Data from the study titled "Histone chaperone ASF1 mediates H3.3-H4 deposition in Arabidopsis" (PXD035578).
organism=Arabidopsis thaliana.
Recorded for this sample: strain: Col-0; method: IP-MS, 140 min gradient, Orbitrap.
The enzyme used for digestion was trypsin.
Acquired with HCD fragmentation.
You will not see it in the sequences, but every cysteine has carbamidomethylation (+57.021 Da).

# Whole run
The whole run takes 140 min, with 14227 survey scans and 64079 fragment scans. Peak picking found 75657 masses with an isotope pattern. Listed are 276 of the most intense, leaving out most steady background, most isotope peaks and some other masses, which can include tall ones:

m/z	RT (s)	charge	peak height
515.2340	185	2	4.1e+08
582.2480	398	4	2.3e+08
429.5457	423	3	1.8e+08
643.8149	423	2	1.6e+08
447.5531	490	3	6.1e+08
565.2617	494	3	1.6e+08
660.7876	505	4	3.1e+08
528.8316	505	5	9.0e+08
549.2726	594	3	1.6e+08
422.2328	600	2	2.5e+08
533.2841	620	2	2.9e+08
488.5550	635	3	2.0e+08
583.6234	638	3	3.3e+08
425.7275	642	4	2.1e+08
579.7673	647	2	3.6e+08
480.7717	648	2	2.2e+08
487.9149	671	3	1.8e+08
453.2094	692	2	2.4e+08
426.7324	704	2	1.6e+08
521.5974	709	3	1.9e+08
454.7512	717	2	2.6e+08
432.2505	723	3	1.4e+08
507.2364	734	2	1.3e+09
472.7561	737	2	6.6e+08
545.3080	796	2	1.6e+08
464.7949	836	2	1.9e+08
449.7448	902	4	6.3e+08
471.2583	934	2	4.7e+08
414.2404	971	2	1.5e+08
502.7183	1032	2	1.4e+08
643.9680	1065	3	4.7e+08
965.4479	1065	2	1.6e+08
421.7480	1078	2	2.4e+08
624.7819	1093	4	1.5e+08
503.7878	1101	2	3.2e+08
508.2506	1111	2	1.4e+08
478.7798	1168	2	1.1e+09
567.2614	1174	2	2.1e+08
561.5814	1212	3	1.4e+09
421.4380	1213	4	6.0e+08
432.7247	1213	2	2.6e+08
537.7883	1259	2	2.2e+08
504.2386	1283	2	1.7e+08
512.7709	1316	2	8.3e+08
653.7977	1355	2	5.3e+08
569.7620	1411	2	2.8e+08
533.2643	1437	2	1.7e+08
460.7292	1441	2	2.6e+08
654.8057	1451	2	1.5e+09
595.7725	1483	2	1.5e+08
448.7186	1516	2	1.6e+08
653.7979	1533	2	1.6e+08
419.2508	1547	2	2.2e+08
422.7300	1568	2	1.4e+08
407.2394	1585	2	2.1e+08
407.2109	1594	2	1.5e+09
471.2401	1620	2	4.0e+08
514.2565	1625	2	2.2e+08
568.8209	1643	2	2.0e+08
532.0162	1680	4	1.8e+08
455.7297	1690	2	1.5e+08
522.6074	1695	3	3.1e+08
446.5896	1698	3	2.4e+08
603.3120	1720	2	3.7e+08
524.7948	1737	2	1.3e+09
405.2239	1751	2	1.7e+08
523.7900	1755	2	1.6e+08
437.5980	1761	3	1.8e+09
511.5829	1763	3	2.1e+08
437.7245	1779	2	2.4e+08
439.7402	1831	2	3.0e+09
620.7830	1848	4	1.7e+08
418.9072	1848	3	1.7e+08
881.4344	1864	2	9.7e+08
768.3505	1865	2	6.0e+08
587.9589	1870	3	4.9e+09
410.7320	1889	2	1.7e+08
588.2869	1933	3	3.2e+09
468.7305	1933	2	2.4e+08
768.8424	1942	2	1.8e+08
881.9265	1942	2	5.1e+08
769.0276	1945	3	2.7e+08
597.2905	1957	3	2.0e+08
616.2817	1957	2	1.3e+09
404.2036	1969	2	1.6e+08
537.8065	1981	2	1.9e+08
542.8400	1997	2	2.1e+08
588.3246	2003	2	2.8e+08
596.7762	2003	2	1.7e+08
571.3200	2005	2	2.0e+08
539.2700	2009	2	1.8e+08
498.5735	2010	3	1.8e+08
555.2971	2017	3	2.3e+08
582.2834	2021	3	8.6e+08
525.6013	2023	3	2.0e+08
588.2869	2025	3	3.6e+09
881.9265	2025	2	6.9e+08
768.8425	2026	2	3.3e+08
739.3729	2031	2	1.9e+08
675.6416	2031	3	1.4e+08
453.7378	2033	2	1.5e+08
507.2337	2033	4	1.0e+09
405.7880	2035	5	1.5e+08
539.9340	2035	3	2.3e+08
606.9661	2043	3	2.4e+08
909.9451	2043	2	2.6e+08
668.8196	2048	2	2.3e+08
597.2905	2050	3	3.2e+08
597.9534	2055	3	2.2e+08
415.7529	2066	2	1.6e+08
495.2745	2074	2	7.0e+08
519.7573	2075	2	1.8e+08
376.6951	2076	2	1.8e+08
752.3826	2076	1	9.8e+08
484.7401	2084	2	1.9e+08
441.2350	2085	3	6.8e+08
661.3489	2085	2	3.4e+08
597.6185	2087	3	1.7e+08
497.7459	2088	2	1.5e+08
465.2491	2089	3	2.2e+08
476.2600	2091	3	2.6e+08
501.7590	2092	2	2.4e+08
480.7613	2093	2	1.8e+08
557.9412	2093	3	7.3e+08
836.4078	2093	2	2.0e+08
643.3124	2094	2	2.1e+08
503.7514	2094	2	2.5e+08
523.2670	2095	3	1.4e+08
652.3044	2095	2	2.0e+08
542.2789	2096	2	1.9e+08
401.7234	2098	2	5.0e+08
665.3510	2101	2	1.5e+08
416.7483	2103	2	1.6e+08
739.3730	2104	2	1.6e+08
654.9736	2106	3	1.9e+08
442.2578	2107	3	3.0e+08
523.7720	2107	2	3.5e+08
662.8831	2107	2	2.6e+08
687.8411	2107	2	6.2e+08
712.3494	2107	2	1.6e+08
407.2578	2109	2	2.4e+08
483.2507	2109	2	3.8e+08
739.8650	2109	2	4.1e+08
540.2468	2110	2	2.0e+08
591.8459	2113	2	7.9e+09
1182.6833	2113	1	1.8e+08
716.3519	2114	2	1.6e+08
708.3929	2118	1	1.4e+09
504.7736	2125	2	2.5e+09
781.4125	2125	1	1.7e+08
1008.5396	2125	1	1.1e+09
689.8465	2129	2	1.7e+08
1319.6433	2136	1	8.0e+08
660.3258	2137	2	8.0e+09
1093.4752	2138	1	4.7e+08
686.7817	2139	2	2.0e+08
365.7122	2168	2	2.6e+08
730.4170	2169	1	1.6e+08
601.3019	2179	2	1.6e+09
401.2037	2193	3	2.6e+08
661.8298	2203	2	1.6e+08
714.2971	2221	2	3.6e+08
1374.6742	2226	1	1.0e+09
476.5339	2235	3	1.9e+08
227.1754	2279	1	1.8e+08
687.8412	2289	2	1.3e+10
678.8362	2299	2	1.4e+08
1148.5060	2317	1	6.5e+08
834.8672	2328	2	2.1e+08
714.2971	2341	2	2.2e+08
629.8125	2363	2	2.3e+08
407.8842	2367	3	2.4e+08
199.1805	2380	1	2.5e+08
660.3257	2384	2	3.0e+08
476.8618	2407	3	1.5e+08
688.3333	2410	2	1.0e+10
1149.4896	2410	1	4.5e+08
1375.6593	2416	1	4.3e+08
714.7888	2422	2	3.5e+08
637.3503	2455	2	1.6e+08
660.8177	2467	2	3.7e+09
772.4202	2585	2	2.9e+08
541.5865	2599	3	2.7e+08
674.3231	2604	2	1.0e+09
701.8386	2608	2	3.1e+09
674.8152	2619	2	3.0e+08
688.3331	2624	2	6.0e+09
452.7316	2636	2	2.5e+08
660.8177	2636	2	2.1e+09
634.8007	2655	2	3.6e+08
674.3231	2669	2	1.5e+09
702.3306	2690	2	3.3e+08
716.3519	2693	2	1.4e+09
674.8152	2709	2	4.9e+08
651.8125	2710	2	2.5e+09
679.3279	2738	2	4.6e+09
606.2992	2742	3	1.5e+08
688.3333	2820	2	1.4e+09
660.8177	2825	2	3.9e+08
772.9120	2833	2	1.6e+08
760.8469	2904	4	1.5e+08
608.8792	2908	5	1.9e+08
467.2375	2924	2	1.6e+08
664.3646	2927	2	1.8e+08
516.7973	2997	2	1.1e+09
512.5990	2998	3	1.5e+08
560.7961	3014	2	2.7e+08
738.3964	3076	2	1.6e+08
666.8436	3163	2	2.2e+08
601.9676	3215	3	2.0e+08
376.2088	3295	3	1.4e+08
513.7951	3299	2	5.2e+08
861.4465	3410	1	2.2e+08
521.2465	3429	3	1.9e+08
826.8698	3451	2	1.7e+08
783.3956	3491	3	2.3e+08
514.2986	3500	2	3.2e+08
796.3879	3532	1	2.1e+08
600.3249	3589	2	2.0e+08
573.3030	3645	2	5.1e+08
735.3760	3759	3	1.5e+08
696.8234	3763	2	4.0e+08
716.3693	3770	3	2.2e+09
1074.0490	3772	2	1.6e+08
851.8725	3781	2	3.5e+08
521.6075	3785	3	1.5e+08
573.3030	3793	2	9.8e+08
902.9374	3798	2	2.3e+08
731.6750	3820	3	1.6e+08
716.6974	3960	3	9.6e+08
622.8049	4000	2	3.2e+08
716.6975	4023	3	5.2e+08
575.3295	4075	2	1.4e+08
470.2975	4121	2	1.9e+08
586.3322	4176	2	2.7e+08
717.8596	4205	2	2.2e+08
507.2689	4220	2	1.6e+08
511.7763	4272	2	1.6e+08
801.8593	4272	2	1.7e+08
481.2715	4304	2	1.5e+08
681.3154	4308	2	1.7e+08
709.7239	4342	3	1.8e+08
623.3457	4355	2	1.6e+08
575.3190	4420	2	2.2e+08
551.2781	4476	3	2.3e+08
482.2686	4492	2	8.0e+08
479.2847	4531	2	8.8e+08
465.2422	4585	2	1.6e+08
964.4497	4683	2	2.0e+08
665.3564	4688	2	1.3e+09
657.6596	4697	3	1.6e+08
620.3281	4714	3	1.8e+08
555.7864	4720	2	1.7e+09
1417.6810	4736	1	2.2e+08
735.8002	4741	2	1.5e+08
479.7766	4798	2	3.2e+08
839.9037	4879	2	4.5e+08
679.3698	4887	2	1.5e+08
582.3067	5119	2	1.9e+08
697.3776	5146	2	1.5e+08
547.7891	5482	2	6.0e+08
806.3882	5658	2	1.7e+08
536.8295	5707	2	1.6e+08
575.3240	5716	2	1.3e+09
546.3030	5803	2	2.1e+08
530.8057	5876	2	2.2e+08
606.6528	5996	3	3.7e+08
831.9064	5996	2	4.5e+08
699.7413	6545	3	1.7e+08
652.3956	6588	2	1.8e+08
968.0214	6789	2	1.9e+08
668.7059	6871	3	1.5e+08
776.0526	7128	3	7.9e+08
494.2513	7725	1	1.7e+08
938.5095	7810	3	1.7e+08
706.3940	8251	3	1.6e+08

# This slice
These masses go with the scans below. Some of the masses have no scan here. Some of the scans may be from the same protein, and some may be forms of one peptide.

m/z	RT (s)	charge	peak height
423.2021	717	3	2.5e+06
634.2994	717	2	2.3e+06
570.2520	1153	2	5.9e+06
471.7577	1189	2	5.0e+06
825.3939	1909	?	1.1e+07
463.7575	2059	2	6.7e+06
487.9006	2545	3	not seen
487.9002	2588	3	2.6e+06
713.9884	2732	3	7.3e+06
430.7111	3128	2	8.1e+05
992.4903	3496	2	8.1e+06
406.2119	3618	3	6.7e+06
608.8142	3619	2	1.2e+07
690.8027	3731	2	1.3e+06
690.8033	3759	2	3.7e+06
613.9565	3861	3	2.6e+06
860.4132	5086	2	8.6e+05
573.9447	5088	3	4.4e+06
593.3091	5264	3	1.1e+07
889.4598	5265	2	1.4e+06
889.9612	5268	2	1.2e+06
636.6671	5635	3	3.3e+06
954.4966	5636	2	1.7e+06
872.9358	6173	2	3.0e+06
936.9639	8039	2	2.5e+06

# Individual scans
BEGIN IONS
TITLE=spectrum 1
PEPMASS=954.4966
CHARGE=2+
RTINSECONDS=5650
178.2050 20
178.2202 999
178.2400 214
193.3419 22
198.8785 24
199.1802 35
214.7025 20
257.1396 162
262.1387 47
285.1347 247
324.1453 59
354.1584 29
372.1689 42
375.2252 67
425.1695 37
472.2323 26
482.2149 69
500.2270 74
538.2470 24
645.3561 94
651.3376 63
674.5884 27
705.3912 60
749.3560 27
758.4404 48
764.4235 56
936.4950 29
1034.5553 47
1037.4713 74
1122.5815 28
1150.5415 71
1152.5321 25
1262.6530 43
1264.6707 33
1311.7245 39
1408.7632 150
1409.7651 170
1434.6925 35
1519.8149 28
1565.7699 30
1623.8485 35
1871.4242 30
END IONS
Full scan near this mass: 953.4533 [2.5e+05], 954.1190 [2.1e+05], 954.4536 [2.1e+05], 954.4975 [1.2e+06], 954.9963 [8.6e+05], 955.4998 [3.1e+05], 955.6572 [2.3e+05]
Best hit: HFSQPPDDLLIGNVIDK (confidence 0.99)
Source protein: Calcineurin-binding protein 1 (CABIN1, F4JV59)
Ions assigned: 257.1396 is a2; 262.1387 is y2; 285.1347 is b2; 354.1584 is b3-18; 372.1689 is b3; 375.2252 is y3; 425.1695 is internal PPDD; 472.2323 is a4; 482.2149 is b4-18; 500.2270 is b4; 538.2470 is internal PPDDL; 645.3561 is y6; 651.3376 is internal PPDDLL; 758.4404 is y7; 1037.4713 is b9; 1150.5415 is b10; 1311.7245 is y12; 1408.7632 is y13; 1409.7651 is y13 isotope; 1434.6925 is b13; 1519.8149 is y14-17; 1623.8485 is y15

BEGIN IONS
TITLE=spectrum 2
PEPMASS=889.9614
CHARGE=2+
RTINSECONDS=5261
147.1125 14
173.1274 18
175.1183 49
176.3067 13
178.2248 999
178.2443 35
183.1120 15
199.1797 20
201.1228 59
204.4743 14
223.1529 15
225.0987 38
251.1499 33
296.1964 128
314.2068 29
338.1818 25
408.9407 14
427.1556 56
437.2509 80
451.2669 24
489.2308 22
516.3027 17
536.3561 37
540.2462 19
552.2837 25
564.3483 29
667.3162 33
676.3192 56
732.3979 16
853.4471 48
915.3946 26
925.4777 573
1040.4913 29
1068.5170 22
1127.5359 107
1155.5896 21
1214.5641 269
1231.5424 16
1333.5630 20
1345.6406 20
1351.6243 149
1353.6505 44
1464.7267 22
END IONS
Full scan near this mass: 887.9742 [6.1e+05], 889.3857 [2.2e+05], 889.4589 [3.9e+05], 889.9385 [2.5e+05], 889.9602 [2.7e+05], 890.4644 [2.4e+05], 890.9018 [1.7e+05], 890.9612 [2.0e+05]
Best hit: ISLLHSSDPYLDVYR via the M+1 peak (confidence 0.99)
Source protein: Calcineurin-binding protein 1 (CABIN1, F4JV59)
Ions assigned: 173.1274 is a2; 175.1183 is y1; 183.1120 is b2-18; 201.1228 is b2; 223.1529 is internal LH-28; 225.0987 is internal HS; 251.1499 is internal LH; 296.1964 is b3-18; 314.2068 is b3; 338.1818 is y2; 427.1556 is internal HSSD; 437.2509 is y3; 451.2669 is internal SLLH; 489.2308 is internal DPYL; 536.3561 is a5; 552.2837 is y4; 564.3483 is b5; 667.3162 is y11-18^2+; 676.3192 is y11^2+; 853.4471 is b8; 925.4777 is y7; 1040.4913 is y8; 1127.5359 is y9; 1214.5641 is y10; 1351.6243 is y11; 1464.7267 is y12

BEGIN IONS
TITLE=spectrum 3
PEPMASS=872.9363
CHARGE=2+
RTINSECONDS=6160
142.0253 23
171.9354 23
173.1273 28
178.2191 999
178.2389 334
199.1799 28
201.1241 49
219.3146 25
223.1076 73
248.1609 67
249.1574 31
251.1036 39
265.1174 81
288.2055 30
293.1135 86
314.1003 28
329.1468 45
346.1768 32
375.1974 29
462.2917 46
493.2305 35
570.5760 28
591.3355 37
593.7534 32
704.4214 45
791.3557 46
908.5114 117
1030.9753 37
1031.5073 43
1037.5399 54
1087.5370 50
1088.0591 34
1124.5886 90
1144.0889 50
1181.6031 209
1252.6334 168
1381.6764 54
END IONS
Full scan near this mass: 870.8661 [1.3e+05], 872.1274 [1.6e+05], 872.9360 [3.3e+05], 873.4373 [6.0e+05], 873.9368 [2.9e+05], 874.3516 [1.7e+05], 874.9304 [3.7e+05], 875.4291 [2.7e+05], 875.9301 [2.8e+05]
Best hit: LSYEAGSEGFLETITK (confidence 0.99)
Source protein: Calcineurin-binding protein 1 (CABIN1, F4JV59)
Ions assigned: 173.1273 is a2; 201.1241 is b2; 248.1609 is y2; 346.1768 is b3-18; 462.2917 is y4; 493.2305 is b4; 591.3355 is y5; 704.4214 is y6; 908.5114 is y8; 1037.5399 is y9; 1124.5886 is y10; 1181.6031 is y11; 1252.6334 is y12; 1381.6764 is y13

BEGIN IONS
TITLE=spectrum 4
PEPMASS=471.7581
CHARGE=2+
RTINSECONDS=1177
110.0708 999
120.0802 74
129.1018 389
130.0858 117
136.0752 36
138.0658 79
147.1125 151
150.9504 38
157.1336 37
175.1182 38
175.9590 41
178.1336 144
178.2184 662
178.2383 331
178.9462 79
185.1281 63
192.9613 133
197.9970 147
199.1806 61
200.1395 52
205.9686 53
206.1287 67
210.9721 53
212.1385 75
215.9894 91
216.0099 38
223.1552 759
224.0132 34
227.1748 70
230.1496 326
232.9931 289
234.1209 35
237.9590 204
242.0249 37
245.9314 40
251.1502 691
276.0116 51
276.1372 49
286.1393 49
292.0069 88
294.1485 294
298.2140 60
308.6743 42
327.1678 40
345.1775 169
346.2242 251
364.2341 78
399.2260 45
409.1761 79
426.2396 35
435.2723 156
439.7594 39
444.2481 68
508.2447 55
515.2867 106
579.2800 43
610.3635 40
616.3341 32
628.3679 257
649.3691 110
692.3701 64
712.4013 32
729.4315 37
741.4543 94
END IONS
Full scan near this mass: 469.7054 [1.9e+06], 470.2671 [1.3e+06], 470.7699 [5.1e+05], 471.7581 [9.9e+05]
Best hit: HLLAVDM[+15.9949]K (confidence 0.99)
Source protein: Calcineurin-binding protein 1 (CABIN1, F4JV59)
Ions assigned: 110.0708 is H immonium; 129.1018 is y1-18; 130.0858 is y1-17; 147.1125 is y1; 157.1336 is internal LA-28; 185.1281 is internal LA; 199.1806 is internal LL-28; 223.1552 is a2; 227.1748 is internal LL; 230.1496 is y2-64; 251.1502 is b2; 276.1372 is y2-18; 286.1393 is internal AVD; 294.1485 is y2; 298.2140 is internal LLA; 345.1775 is y3-64; 346.2242 is b3-18; 364.2341 is b3; 399.2260 is internal LAVD; 409.1761 is y3; 435.2723 is b4; 439.7594 is prec-64^2+; 444.2481 is y4-64; 508.2447 is y4; 515.2867 is y5-64; 579.2800 is y5; 628.3679 is y6-64; 649.3691 is b6; 692.3701 is y6; 741.4543 is y7-64

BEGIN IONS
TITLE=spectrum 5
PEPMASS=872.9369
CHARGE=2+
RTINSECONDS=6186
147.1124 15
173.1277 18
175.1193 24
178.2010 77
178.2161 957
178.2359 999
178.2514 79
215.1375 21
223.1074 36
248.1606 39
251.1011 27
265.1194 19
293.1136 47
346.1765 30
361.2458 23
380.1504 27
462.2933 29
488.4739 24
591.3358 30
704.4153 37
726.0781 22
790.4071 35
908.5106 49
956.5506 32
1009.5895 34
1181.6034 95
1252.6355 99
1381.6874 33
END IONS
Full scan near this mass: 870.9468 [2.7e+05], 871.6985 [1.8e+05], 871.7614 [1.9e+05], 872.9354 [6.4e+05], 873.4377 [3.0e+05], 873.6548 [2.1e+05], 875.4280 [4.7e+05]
The same precursor as scan 3 and at about the same time. The peaks in common include that scan's y2, y4, y5, y6, y8, y11, y12 and y13.
Best hit: LSYEAGSEGFLETITK (confidence 0.99)
Source protein: Calcineurin-binding protein 1 (CABIN1, F4JV59)
Ions assigned: 147.1124 is y1; 173.1277 is a2; 248.1606 is y2; 346.1765 is b3-18; 361.2458 is y3; 462.2933 is y4; 591.3358 is y5; 704.4153 is y6; 908.5106 is y8; 1181.6034 is y11; 1252.6355 is y12; 1381.6874 is y13

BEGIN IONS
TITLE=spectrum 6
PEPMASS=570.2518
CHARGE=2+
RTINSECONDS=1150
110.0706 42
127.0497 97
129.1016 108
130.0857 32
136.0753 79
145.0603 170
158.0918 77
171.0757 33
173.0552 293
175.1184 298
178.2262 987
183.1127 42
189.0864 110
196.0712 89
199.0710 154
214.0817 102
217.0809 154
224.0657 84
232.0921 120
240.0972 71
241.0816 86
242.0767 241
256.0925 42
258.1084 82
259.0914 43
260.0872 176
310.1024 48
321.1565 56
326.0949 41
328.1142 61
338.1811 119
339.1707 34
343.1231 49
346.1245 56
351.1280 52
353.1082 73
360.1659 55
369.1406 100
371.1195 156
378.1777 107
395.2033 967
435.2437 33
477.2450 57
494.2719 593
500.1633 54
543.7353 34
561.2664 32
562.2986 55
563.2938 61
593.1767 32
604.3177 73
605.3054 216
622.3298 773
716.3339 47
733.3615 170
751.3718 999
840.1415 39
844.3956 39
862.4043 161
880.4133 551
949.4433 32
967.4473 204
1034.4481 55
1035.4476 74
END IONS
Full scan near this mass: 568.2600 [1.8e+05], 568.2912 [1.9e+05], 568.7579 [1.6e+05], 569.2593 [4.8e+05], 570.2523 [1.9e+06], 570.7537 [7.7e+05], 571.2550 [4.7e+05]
Best hit: DGSEEQVGYR (confidence 0.99)
Source protein: Calcineurin-binding protein 1 (CABIN1, F4JV59)
Ions assigned: 136.0753 is Y immonium; 145.0603 is a2; 158.0918 is y1-17; 173.0552 is b2; 175.1184 is y1; 189.0864 is internal SE-28; 199.0710 is internal SE-18; 217.0809 is internal SE; 232.0921 is a3; 240.0972 is internal EQ-18; 241.0816 is internal EE-18; 242.0767 is b3-18; 258.1084 is internal EQ; 259.0914 is internal EE; 260.0872 is b3; 321.1565 is y2-17; 328.1142 is internal SEE-18; 338.1811 is y2; 346.1245 is internal SEE; 371.1195 is b4-18; 378.1777 is y3-17; 395.2033 is y3; 477.2450 is y4-17; 494.2719 is y4; 500.1633 is b5-18; 605.3054 is y5-17; 622.3298 is y5; 733.3615 is y6-18; 751.3718 is y6; 862.4043 is y7-18; 880.4133 is y7; 949.4433 is y8-18; 967.4473 is y8

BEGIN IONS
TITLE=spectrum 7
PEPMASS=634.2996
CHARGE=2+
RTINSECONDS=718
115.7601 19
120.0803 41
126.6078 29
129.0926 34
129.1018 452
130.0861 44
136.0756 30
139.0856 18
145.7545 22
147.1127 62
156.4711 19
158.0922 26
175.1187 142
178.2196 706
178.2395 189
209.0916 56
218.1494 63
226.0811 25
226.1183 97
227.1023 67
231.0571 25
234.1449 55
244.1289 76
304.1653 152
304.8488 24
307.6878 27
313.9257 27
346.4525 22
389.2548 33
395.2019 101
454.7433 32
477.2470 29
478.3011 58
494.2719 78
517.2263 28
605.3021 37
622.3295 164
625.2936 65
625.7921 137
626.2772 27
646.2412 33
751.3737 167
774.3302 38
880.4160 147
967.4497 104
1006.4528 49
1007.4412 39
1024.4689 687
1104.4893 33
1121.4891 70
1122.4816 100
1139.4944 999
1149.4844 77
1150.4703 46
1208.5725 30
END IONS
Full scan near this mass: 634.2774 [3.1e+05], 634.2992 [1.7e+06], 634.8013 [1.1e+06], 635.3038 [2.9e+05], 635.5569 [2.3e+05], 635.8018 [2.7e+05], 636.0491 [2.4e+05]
Compared with scan 6, this peptide measures about 128.10 Da heavier. Shared peaks include scan 6's y1, y3, y4, y5, y6, y7 and y8.
Best hit: KDGSEEQVGYR (confidence 0.99)
Source protein: Calcineurin-binding protein 1 (CABIN1, F4JV59)
Ions assigned: 136.0756 is Y immonium; 158.0922 is y1-17; 175.1187 is y1; 226.1183 is b2-18; 227.1023 is b2-17; 244.1289 is b2; 395.2019 is y3; 477.2470 is y4-17; 494.2719 is y4; 517.2263 is b5; 605.3021 is y5-17; 622.3295 is y5; 625.2936 is prec-18^2+; 625.7921 is prec-17^2+; 751.3737 is y6; 774.3302 is b7; 880.4160 is y7; 967.4497 is y8; 1006.4528 is y9-18; 1007.4412 is y9-17; 1024.4689 is y9; 1121.4891 is y10-18; 1139.4944 is y10

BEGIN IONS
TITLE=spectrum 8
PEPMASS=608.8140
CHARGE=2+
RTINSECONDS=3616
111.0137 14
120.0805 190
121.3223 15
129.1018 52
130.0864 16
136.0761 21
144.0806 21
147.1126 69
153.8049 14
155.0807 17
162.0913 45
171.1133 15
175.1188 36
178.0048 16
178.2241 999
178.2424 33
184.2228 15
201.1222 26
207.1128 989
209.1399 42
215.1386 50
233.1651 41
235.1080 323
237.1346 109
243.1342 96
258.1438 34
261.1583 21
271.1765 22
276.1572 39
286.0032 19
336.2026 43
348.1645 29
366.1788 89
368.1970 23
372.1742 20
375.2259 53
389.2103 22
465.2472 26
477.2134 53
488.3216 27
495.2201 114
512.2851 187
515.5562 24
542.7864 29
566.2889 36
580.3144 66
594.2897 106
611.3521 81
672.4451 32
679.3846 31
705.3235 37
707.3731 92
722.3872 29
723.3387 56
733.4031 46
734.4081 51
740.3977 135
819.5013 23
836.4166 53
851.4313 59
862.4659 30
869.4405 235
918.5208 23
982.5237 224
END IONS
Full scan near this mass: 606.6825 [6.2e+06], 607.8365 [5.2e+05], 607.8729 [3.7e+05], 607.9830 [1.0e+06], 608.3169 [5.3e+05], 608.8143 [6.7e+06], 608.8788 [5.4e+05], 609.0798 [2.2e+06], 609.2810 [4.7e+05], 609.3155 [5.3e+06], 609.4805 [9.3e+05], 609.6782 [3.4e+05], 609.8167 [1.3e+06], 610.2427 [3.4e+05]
Best hit: SFLEEVHVEK (confidence 0.99)
Source protein: Calcineurin-binding protein 1 (CABIN1, F4JV59)
Ions assigned: 120.0805 is F immonium; 129.1018 is y1-18; 130.0864 is y1-17; 147.1126 is y1; 207.1128 is a2; 209.1399 is internal VH-28; 215.1386 is internal LE-28; 235.1080 is b2; 237.1346 is internal VH; 243.1342 is internal LE; 258.1438 is y2-18; 276.1572 is y2; 336.2026 is internal VHV; 366.1788 is internal EVH; 375.2259 is y3; 465.2472 is internal EVHV; 495.2201 is internal EEVH; 512.2851 is y4; 611.3521 is y5; 722.3872 is y6-18; 740.3977 is y6; 851.4313 is y7-18; 869.4405 is y7; 982.5237 is y8

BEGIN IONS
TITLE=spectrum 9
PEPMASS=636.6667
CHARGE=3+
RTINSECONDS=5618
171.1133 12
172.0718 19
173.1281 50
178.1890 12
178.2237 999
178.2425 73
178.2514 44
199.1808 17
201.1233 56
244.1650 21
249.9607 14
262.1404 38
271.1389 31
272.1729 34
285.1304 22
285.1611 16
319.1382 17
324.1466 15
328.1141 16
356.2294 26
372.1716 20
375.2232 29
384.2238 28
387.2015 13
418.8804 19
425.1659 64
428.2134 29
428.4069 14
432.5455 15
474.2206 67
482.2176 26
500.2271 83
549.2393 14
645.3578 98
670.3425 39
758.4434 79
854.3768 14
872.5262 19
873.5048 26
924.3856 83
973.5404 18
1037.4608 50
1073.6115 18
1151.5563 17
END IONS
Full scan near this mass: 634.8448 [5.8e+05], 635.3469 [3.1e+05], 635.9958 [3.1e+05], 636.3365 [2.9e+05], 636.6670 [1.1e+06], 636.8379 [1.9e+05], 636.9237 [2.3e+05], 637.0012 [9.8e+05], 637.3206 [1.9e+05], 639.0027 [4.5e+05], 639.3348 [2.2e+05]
The same neutral mass as scan 1, at another charge. The peaks in common include scan 1's b2, b3, b4, b9, y2, y3, y6 and y7.
Best hit: HFSQPPDDLLIGNVIDK (confidence 0.99)
Source protein: Calcineurin-binding protein 1 (CABIN1, F4JV59)
Ions assigned: 262.1404 is y2; 271.1389 is internal GNV; 285.1304 is b2; 328.1141 is internal PDD; 372.1716 is b3; 375.2232 is y3; 384.2238 is internal IGNV; 425.1659 is internal PPDD; 482.2176 is b4-18; 500.2271 is b4; 645.3578 is y6; 758.4434 is y7; 924.3856 is b8; 1037.4608 is b9

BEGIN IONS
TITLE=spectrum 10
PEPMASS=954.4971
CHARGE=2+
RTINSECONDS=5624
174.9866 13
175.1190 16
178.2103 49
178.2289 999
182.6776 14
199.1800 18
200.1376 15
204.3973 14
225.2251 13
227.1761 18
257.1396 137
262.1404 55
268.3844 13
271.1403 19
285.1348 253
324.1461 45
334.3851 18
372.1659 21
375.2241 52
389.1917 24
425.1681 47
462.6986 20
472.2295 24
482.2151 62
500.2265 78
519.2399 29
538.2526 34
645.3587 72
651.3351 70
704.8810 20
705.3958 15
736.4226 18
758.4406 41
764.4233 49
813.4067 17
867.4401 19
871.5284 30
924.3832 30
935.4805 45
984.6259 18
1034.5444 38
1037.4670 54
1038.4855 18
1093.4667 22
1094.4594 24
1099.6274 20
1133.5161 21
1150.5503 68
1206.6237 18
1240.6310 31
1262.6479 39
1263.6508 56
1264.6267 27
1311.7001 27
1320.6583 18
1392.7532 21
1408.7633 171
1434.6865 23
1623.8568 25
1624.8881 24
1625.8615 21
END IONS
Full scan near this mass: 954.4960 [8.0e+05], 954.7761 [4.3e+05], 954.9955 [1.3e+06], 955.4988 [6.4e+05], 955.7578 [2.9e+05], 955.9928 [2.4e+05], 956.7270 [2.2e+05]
The same precursor as scan 1 and at about the same time. Recurring here: that scan's b13, y2, y3, y6, y7, y12, y13 and y15.
Best hit: HFSQPPDDLLIGNVIDK (confidence 0.99)
Source protein: Calcineurin-binding protein 1 (CABIN1, F4JV59)
Ions assigned: 199.1800 is internal LL-28; 227.1761 is internal LL; 257.1396 is a2; 262.1404 is y2; 271.1403 is internal GNV; 285.1348 is b2; 372.1659 is b3; 375.2241 is y3; 425.1681 is internal PPDD; 462.6986 is b8^2+; 472.2295 is a4; 482.2151 is b4-18; 500.2265 is b4; 519.2399 is b9^2+; 538.2526 is internal PPDDL; 645.3587 is y6; 651.3351 is internal PPDDLL; 704.8810 is y13^2+; 758.4406 is y7; 871.5284 is y8; 924.3832 is b8; 984.6259 is y9; 1037.4670 is b9; 1099.6274 is y10; 1133.5161 is b10-17; 1150.5503 is b10; 1263.6508 is b11; 1311.7001 is y12; 1320.6583 is b12; 1408.7633 is y13; 1434.6865 is b13; 1623.8568 is y15

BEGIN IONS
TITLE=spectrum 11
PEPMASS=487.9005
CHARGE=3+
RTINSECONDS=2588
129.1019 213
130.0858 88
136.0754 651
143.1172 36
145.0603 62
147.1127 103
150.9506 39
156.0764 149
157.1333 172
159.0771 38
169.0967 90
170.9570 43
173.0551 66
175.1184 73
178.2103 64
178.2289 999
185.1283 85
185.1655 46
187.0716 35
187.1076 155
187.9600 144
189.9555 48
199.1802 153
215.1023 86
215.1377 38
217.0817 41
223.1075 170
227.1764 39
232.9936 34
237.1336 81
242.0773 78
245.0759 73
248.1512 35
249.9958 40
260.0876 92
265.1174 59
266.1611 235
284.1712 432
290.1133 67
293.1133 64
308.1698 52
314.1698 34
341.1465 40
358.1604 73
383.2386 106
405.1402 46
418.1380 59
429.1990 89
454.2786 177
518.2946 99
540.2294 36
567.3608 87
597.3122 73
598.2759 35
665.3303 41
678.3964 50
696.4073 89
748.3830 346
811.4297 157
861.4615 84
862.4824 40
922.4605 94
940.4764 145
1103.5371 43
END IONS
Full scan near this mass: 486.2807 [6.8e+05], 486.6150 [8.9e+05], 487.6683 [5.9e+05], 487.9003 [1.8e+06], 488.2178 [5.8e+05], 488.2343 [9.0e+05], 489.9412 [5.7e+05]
Best hit: VDGSYEDELAVHK (confidence 0.99)
Source protein: Calcineurin-binding protein 1 (CABIN1, F4JV59)
Ions assigned: 129.1019 is y1-18; 130.0858 is y1-17; 136.0754 is Y immonium; 147.1127 is y1; 187.1076 is a2; 215.1023 is b2; 242.0773 is internal DGS-18; 260.0876 is internal DGS; 266.1611 is y2-18; 284.1712 is y2; 308.1698 is internal AVH; 314.1698 is internal ELA; 341.1465 is b4-18; 358.1604 is internal DEL; 383.2386 is y3; 429.1990 is internal DELA; 454.2786 is y4; 567.3608 is y5; 678.3964 is y6-18; 696.4073 is y6; 811.4297 is y7; 922.4605 is y8-18; 940.4764 is y8; 1103.5371 is y9

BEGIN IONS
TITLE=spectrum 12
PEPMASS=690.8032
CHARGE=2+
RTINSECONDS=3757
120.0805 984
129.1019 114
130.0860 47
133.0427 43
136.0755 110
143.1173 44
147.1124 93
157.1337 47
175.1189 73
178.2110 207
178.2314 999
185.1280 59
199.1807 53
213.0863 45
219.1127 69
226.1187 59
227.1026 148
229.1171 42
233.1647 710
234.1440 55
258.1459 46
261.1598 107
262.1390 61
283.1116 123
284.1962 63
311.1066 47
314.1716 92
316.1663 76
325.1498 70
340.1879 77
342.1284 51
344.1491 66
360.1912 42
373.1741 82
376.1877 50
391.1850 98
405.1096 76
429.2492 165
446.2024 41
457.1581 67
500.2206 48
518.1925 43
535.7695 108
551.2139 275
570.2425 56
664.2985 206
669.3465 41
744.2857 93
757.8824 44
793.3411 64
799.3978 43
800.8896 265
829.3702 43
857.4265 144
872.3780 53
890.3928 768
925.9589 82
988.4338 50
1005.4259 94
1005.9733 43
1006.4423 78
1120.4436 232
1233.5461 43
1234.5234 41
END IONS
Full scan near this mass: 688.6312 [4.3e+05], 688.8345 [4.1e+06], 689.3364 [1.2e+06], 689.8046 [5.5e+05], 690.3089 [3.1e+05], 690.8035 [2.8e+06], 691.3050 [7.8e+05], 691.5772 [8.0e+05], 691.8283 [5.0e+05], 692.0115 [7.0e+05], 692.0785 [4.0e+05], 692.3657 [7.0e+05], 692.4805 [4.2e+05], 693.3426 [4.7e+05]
Best hit: FLDDPELCEDK (confidence 0.99)
Source protein: Calcineurin-binding protein 1 (CABIN1, F4JV59)
Ions assigned: 120.0805 is F immonium; 129.1019 is y1-18; 130.0860 is y1-17; 133.0427 is C(cam) immonium; 147.1124 is y1; 213.0863 is internal DP; 227.1026 is internal PE; 229.1171 is internal LD; 233.1647 is a2; 261.1598 is b2; 262.1390 is y2; 340.1879 is internal PEL; 342.1284 is internal DPE; 373.1741 is y3-18; 376.1877 is b3; 391.1850 is y3; 405.1096 is internal CED; 457.1581 is internal DDPE; 500.2206 is internal PELC; 518.1925 is internal LCED; 551.2139 is y4; 664.2985 is y5; 744.2857 is internal PELCED; 793.3411 is y6; 872.3780 is y7-18; 890.3928 is y7; 1005.4259 is y8; 1120.4436 is y9; 1233.5461 is y10

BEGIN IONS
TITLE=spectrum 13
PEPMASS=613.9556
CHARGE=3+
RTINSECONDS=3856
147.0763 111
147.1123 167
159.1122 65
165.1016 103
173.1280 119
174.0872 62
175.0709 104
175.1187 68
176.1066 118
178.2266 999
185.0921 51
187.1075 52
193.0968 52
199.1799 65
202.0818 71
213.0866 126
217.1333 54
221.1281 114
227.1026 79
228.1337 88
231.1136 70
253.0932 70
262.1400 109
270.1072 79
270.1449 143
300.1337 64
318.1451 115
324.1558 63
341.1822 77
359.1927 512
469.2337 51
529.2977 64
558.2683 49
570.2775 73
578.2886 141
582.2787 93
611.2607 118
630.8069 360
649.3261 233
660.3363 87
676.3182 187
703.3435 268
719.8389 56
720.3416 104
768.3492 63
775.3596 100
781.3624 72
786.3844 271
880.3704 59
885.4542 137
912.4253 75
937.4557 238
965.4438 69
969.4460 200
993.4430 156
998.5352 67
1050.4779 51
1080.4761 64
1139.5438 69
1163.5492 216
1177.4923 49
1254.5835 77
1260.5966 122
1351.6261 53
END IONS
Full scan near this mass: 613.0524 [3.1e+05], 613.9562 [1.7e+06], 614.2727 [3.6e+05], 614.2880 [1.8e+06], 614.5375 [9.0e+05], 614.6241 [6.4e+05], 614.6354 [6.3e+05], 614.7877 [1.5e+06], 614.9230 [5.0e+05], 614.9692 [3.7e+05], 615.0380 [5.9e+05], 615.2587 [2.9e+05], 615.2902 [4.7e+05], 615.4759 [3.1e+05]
Best hit: SSINSPDGLGHDMGLPDK (confidence 0.99)
Source protein: Calcineurin-binding protein 1 (CABIN1, F4JV59)
Ions assigned: 147.0763 is a2; 147.1123 is y1; 175.0709 is b2; 228.1337 is internal GLG; 262.1400 is y2; 270.1072 is internal PDG; 270.1449 is b3-18; 341.1822 is y3-18; 359.1927 is y3; 529.2977 is y5; 570.2775 is y11^2+; 660.3363 is y6; 676.3182 is y13^2+; 719.8389 is y14^2+; 768.3492 is y15-17^2+; 775.3596 is y7; 912.4253 is y8; 969.4460 is y9; 1139.5438 is y11; 1254.5835 is y12; 1351.6261 is y13
Probable second peptide in the scan: FTSVFPPEPHPVACEK (3+, m/z 614.63): 703.3435 is y6; 937.4557 is y8; 1163.5492 is y10; 1260.5966 is y11

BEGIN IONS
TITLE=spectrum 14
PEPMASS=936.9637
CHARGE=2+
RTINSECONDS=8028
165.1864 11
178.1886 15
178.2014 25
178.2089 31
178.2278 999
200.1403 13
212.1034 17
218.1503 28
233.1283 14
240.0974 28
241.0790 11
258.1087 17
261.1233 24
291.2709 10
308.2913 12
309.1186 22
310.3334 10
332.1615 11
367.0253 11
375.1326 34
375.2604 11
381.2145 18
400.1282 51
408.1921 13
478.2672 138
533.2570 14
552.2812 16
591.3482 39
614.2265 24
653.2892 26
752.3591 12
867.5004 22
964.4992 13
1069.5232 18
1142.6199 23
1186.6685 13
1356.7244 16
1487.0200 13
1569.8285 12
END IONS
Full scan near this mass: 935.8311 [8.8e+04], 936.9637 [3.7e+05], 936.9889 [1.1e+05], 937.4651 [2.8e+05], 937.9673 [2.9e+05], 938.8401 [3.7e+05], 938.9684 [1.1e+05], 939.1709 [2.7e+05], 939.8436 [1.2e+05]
Best hit: EQCVDVFQYILPYAK (confidence 0.99)
Source protein: Calcineurin-binding protein 1 (CABIN1, F4JV59)
Ions assigned: 200.1403 is y2-18; 218.1503 is y2; 240.0974 is b2-18; 241.0790 is b2-17; 258.1087 is b2; 332.1615 is internal PYA; 375.1326 is internal CVD; 381.2145 is y3; 400.1282 is b3-18; 478.2672 is y4; 552.2812 is internal FQYI; 591.3482 is y5; 614.2265 is b5-18; 867.5004 is y7; 1142.6199 is y9; 1356.7244 is y11

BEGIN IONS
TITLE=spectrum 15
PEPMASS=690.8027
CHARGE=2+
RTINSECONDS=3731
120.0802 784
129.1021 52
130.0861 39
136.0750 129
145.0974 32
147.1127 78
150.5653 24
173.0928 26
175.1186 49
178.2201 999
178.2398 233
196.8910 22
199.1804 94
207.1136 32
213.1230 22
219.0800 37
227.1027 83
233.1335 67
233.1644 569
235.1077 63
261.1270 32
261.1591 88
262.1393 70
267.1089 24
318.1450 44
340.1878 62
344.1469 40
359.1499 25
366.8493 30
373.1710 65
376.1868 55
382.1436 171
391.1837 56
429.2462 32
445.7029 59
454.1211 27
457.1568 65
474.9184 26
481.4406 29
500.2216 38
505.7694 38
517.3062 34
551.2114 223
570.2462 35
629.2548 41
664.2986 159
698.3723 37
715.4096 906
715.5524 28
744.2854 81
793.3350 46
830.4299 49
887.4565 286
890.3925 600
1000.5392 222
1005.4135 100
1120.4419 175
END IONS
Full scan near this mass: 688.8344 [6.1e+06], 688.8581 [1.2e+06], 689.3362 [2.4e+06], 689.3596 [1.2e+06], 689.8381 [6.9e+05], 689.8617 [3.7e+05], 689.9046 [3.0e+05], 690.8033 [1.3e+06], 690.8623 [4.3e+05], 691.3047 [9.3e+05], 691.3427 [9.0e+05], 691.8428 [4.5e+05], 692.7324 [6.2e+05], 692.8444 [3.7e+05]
The same precursor as scan 12 and at about the same time. Recurring here: scan 12's y2, y3, y4, y5, y6, y7, y8 and y9.
Best hit: FLDDPELCEDK (confidence 0.99)
Source protein: Calcineurin-binding protein 1 (CABIN1, F4JV59)
Ions assigned: 120.0802 is F immonium; 129.1021 is y1-18; 130.0861 is y1-17; 147.1127 is y1; 227.1027 is internal PE; 233.1644 is a2; 261.1591 is b2; 262.1393 is y2; 340.1878 is internal PEL; 344.1469 is internal LDD; 373.1710 is y3-18; 376.1868 is b3; 391.1837 is y3; 445.7029 is y7^2+; 457.1568 is internal DDPE; 551.2114 is y4; 629.2548 is internal PELCE; 664.2986 is y5; 744.2854 is internal PELCED; 793.3350 is y6; 890.3925 is y7; 1005.4135 is y8; 1120.4419 is y9

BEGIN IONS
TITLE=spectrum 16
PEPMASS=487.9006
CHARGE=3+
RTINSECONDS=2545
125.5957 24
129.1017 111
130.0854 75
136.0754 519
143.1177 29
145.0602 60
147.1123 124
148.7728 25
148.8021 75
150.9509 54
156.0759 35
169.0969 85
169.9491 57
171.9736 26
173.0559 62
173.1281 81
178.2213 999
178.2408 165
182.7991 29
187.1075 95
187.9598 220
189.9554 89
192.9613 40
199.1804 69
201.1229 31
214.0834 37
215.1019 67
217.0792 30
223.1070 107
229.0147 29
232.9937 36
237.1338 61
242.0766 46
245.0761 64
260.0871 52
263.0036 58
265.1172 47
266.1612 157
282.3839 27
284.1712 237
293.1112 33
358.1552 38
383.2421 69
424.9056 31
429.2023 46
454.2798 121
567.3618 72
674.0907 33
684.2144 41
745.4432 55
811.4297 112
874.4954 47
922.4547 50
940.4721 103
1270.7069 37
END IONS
The same precursor as scan 11. Recurring here: that scan's b2, y1, y2, y3, y4, y5, y7 and y8.
Best hit: VDGSYEDELAVHK (confidence 0.99)
Source protein: Calcineurin-binding protein 1 (CABIN1, F4JV59)
Ions assigned: 129.1017 is y1-18; 130.0854 is y1-17; 136.0754 is Y immonium; 147.1123 is y1; 187.1075 is a2; 215.1019 is b2; 242.0766 is internal DGS-18; 260.0871 is internal DGS; 266.1612 is y2-18; 284.1712 is y2; 383.2421 is y3; 454.2798 is y4; 567.3618 is y5; 811.4297 is y7; 922.4547 is y8-18; 940.4721 is y8

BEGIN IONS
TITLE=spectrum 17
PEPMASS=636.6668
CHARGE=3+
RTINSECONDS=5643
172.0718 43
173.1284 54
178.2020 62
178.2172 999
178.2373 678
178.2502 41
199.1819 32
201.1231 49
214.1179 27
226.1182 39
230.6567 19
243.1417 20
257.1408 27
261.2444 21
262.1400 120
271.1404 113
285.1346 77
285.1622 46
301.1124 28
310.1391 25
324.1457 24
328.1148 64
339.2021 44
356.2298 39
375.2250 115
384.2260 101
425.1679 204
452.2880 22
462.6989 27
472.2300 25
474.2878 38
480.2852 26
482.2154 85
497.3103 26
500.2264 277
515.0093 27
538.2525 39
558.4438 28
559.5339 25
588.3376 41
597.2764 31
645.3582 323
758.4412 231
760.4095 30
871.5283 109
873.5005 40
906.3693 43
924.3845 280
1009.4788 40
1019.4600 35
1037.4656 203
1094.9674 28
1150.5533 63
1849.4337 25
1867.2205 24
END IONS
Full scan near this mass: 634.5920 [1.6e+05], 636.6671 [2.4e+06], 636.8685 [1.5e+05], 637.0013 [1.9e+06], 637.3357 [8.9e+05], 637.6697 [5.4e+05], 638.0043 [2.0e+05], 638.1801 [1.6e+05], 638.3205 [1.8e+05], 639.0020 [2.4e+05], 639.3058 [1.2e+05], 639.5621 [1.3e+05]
The same neutral mass as scan 1, in a different charge state and at about the same time. Shared peaks include that scan's b2, b4, b9, b10, y2, y3, y6 and y7.
Best hit: HFSQPPDDLLIGNVIDK (confidence 0.99)
Source protein: Calcineurin-binding protein 1 (CABIN1, F4JV59)
Ions assigned: 172.0718 is internal GN; 214.1179 is internal NV; 226.1182 is internal QP; 257.1408 is a2; 262.1400 is y2; 271.1404 is internal GNV; 285.1346 is b2; 310.1391 is internal PPD; 328.1148 is internal PDD; 375.2250 is y3; 384.2260 is internal IGNV; 425.1679 is internal PPDD; 462.6989 is b8^2+; 472.2300 is a4; 474.2878 is y4; 482.2154 is b4-18; 500.2264 is b4; 538.2525 is internal PPDDL; 588.3376 is y5; 597.2764 is b5; 645.3582 is y6; 758.4412 is y7; 760.4095 is y14-17^2+; 871.5283 is y8; 906.3693 is b8-18; 924.3845 is b8; 1009.4788 is a9; 1019.4600 is b9-18; 1037.4656 is b9; 1150.5533 is b10

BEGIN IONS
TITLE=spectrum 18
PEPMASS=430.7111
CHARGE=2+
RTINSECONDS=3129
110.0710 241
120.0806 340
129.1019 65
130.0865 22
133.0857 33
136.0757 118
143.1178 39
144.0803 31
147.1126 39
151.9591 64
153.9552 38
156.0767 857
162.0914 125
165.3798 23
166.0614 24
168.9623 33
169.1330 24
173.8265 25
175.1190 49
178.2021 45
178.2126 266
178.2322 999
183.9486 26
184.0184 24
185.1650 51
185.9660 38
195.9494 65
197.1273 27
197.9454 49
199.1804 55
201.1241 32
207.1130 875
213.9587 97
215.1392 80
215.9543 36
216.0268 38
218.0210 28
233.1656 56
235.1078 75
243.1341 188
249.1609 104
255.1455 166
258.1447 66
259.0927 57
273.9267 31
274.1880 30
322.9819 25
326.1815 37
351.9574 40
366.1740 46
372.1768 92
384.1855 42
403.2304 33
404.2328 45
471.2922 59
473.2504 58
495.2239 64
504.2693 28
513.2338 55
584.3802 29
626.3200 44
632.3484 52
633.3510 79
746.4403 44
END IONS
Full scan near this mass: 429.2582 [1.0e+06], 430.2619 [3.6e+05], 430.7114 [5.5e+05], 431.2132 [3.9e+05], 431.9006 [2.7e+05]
Relative to scan 8, the neutral mass is about 356.21 Da lighter. Recurring here: that scan's b2. Moved by the same mass: scan 8's y4 to 156.0767 (y1 here), y5 to 255.1455 (y2 here), y6 to 384.1855 (y3 here), y7 to 513.2338 (y4 here), y8 to 626.3200 (y5 here).
Best hit: SFLEEVH (confidence 0.95)
Source protein: Calcineurin-binding protein 1 (CABIN1, F4JV59)
Ions assigned: 110.0710 is H immonium; 120.0806 is F immonium; 156.0767 is y1; 207.1130 is a2; 215.1392 is internal LE-28; 235.1078 is b2; 243.1341 is internal LE; 255.1455 is y2; 259.0927 is internal EE; 366.1740 is y3-18; 372.1768 is internal LEE; 384.1855 is y3; 495.2239 is y4-18; 513.2338 is y4; 626.3200 is y5

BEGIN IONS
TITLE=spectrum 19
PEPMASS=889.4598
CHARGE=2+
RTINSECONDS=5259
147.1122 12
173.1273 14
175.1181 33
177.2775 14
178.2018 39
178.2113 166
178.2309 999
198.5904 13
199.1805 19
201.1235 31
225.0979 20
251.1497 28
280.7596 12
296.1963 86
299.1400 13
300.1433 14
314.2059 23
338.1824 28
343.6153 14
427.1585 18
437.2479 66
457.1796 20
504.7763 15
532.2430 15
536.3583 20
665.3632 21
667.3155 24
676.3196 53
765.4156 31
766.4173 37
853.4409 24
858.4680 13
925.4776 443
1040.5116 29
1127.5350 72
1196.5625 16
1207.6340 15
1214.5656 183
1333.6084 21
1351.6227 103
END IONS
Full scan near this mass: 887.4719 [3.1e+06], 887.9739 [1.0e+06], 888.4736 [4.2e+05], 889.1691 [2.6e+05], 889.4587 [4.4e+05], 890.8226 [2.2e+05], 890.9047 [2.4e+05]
Best hit: ISLLHSSDPYLDVYR (confidence 0.99)
Source protein: Calcineurin-binding protein 1 (CABIN1, F4JV59)
Ions assigned: 173.1273 is a2; 175.1181 is y1; 201.1235 is b2; 225.0979 is internal HS; 251.1497 is internal LH; 296.1963 is b3-18; 314.2059 is b3; 338.1824 is y2; 427.1585 is internal HSSD; 437.2479 is y3; 665.3632 is y5; 667.3155 is y11-18^2+; 676.3196 is y11^2+; 853.4409 is b8; 925.4776 is y7; 1040.5116 is y8; 1127.5350 is y9; 1196.5625 is y10-18; 1214.5656 is y10; 1333.6084 is y11-18; 1351.6227 is y11

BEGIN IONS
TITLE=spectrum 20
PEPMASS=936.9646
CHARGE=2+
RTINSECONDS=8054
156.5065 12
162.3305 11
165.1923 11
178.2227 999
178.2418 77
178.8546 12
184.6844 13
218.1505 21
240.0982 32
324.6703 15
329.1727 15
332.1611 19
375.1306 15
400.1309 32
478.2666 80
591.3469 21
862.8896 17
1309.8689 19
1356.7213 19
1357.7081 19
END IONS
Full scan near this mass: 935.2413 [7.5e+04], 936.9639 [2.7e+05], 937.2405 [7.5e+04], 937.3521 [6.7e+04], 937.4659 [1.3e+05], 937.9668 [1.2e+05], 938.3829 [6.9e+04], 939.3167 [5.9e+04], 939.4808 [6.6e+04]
The same precursor as scan 14 and at about the same time. Recurring here: that scan's y2, y4, y5 and y11.
Best hit: EQCVDVFQYILPYAK (confidence 0.90)
Source protein: Calcineurin-binding protein 1 (CABIN1, F4JV59)
Ions assigned: 218.1505 is y2; 240.0982 is b2-18; 400.1309 is b3-18; 478.2666 is y4; 591.3469 is y5; 1356.7213 is y11

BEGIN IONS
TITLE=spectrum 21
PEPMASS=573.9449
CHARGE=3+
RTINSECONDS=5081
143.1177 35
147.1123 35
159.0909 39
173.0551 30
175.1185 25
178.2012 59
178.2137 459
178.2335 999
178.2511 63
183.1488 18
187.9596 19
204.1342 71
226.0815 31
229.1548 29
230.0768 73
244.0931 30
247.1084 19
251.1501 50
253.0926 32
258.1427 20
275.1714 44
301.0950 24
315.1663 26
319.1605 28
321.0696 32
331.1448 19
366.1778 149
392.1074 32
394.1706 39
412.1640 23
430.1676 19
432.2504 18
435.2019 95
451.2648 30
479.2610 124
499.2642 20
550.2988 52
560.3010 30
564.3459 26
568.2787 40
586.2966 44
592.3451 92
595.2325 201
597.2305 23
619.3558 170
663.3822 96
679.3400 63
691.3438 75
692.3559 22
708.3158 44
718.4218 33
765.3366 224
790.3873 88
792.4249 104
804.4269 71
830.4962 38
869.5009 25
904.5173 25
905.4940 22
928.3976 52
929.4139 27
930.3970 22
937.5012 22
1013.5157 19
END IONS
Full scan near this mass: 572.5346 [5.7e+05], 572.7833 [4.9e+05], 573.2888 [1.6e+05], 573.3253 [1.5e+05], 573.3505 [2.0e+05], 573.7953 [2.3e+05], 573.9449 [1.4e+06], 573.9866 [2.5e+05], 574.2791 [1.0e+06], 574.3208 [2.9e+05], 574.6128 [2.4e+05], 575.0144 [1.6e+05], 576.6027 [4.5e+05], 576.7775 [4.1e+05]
Best hit: LHDLLAEYGLCCAGK (confidence 0.99)
Source protein: Calcineurin-binding protein 1 (CABIN1, F4JV59)
Ions assigned: 147.1123 is y1; 204.1342 is y2; 251.1501 is b2; 258.1427 is y3-17; 275.1714 is y3; 331.1448 is internal GLC; 366.1778 is b3; 392.1074 is internal CCA; 435.2019 is y4; 451.2648 is a4; 479.2610 is b4; 564.3459 is a5; 592.3451 is b5; 595.2325 is y5; 663.3822 is b6; 708.3158 is y6; 765.3366 is y7; 792.4249 is b7; 928.3976 is y8
Probable second peptide in the scan: DGGLLMQLDGK (2+, m/z 573.80): 173.0551 is b2; 230.0768 is b3; 319.1605 is y3; 560.3010 is y5; 691.3438 is y6; 804.4269 is y7

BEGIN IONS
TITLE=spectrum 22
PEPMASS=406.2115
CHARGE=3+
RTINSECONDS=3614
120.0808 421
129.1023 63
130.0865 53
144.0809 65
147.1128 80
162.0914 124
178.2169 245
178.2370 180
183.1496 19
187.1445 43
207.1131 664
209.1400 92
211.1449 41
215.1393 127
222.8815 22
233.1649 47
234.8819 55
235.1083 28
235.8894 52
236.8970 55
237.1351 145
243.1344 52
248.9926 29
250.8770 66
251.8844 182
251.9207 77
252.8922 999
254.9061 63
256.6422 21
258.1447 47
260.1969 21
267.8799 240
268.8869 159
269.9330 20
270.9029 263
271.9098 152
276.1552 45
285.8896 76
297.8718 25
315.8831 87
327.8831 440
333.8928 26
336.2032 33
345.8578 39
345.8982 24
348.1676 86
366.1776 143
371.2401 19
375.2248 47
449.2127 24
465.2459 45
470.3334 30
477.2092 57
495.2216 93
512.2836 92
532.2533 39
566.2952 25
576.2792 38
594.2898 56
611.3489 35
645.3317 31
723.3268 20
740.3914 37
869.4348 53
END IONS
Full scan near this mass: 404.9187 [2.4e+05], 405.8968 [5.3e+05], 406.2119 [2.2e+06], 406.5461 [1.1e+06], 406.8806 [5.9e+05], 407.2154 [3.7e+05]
Same neutral mass as scan 8, in a different charge state and at about the same time. The peaks in common include that scan's b2, y1, y2, y3, y4, y5, y6 and y7.
Best hit: SFLEEVHVEK (confidence 0.99)
Source protein: Calcineurin-binding protein 1 (CABIN1, F4JV59)
Ions assigned: 120.0808 is F immonium; 129.1023 is y1-18; 130.0865 is y1-17; 147.1128 is y1; 207.1131 is a2; 235.1083 is b2; 256.6422 is y4^2+; 258.1447 is y2-18; 276.1552 is y2; 336.2032 is internal VHV; 348.1676 is internal EVH-18; 366.1776 is internal EVH; 375.2248 is y3; 465.2459 is internal EVHV; 495.2216 is internal EEVH; 512.2836 is y4; 611.3489 is y5; 740.3914 is y6; 869.4348 is y7

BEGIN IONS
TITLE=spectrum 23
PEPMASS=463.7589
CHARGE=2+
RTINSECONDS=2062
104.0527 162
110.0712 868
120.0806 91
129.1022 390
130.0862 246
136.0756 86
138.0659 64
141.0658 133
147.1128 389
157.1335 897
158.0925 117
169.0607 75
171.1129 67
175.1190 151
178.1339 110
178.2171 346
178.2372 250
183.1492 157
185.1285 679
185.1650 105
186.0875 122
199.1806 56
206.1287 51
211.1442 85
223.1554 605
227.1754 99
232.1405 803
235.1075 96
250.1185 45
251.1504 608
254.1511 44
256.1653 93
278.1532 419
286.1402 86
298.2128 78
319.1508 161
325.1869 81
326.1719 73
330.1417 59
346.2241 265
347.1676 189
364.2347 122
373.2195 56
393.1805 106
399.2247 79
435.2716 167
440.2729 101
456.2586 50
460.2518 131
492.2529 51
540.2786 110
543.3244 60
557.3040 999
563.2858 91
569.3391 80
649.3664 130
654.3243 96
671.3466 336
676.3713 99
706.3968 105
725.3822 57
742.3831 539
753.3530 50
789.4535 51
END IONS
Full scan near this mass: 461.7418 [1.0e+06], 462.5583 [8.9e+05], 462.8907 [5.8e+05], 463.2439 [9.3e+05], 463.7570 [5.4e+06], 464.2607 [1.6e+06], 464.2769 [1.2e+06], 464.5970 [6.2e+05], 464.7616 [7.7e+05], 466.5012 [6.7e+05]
Against scan 4, the neutral mass is about 16.00 Da lighter. Recurring here: scan 4's b2, b3, b4, b6 and y1. Shifted by that mass: that scan's y2 to 278.1532, y3 to 393.1805, y4 to 492.2529, y5 to 563.2858, y6 to 676.3713.
Best hit: HLLAVDMK (confidence 0.99)
Source protein: Calcineurin-binding protein 1 (CABIN1, F4JV59)
Ions assigned: 104.0527 is M immonium; 110.0712 is H immonium; 129.1022 is y1-18; 130.0862 is y1-17; 147.1128 is y1; 223.1554 is a2; 251.1504 is b2; 278.1532 is y2; 286.1402 is internal AVD; 298.2128 is internal LLA; 325.1869 is b6^2+; 346.2241 is b3-18; 364.2347 is b3; 393.1805 is y3; 399.2247 is internal LAVD; 435.2716 is b4; 492.2529 is y4; 563.2858 is y5; 649.3664 is b6; 676.3713 is y6; 789.4535 is y7

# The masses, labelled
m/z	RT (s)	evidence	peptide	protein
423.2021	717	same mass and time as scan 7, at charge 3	KDGSEEQVGYR	CABIN1
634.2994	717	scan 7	KDGSEEQVGYR	CABIN1
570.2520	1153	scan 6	DGSEEQVGYR	CABIN1
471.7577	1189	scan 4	HLLAVDM[+15.9949]K	CABIN1
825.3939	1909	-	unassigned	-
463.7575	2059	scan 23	HLLAVDMK	CABIN1
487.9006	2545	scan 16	VDGSYEDELAVHK	CABIN1
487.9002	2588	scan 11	VDGSYEDELAVHK	CABIN1
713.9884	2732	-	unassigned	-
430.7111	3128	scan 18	SFLEEVH	CABIN1
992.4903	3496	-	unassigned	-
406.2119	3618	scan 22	SFLEEVHVEK	CABIN1
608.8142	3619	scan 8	SFLEEVHVEK	CABIN1
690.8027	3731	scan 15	FLDDPELCEDK	CABIN1
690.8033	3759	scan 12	FLDDPELCEDK	CABIN1
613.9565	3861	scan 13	SSINSPDGLGHDMGLPDK	CABIN1
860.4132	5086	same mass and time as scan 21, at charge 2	LHDLLAEYGLCCAGK	CABIN1
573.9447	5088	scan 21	LHDLLAEYGLCCAGK	CABIN1
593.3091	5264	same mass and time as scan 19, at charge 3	ISLLHSSDPYLDVYR	CABIN1
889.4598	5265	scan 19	ISLLHSSDPYLDVYR	CABIN1
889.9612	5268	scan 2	ISLLHSSDPYLDVYR via the M+1 peak	CABIN1
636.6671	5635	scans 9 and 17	HFSQPPDDLLIGNVIDK	CABIN1
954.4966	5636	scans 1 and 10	HFSQPPDDLLIGNVIDK	CABIN1
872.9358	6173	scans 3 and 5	LSYEAGSEGFLETITK	CABIN1
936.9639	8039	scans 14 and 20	EQCVDVFQYILPYAK	CABIN1

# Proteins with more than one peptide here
- Scans 1, 2, 3, 4, 5, 6, 7, 8, 9, 10, 11, 12, 13, 14, 15, 16, 17, 18, 19, 20, 21, 22 and 23: 13 peptides of Calcineurin-binding protein 1 (CABIN1, F4JV59). These scans cover residues 824-838, 854-861, 864-881, 889-898, 908-918, 967-979, 990-1004, 1024-1067 and 1080-1094 of its 1863 residues.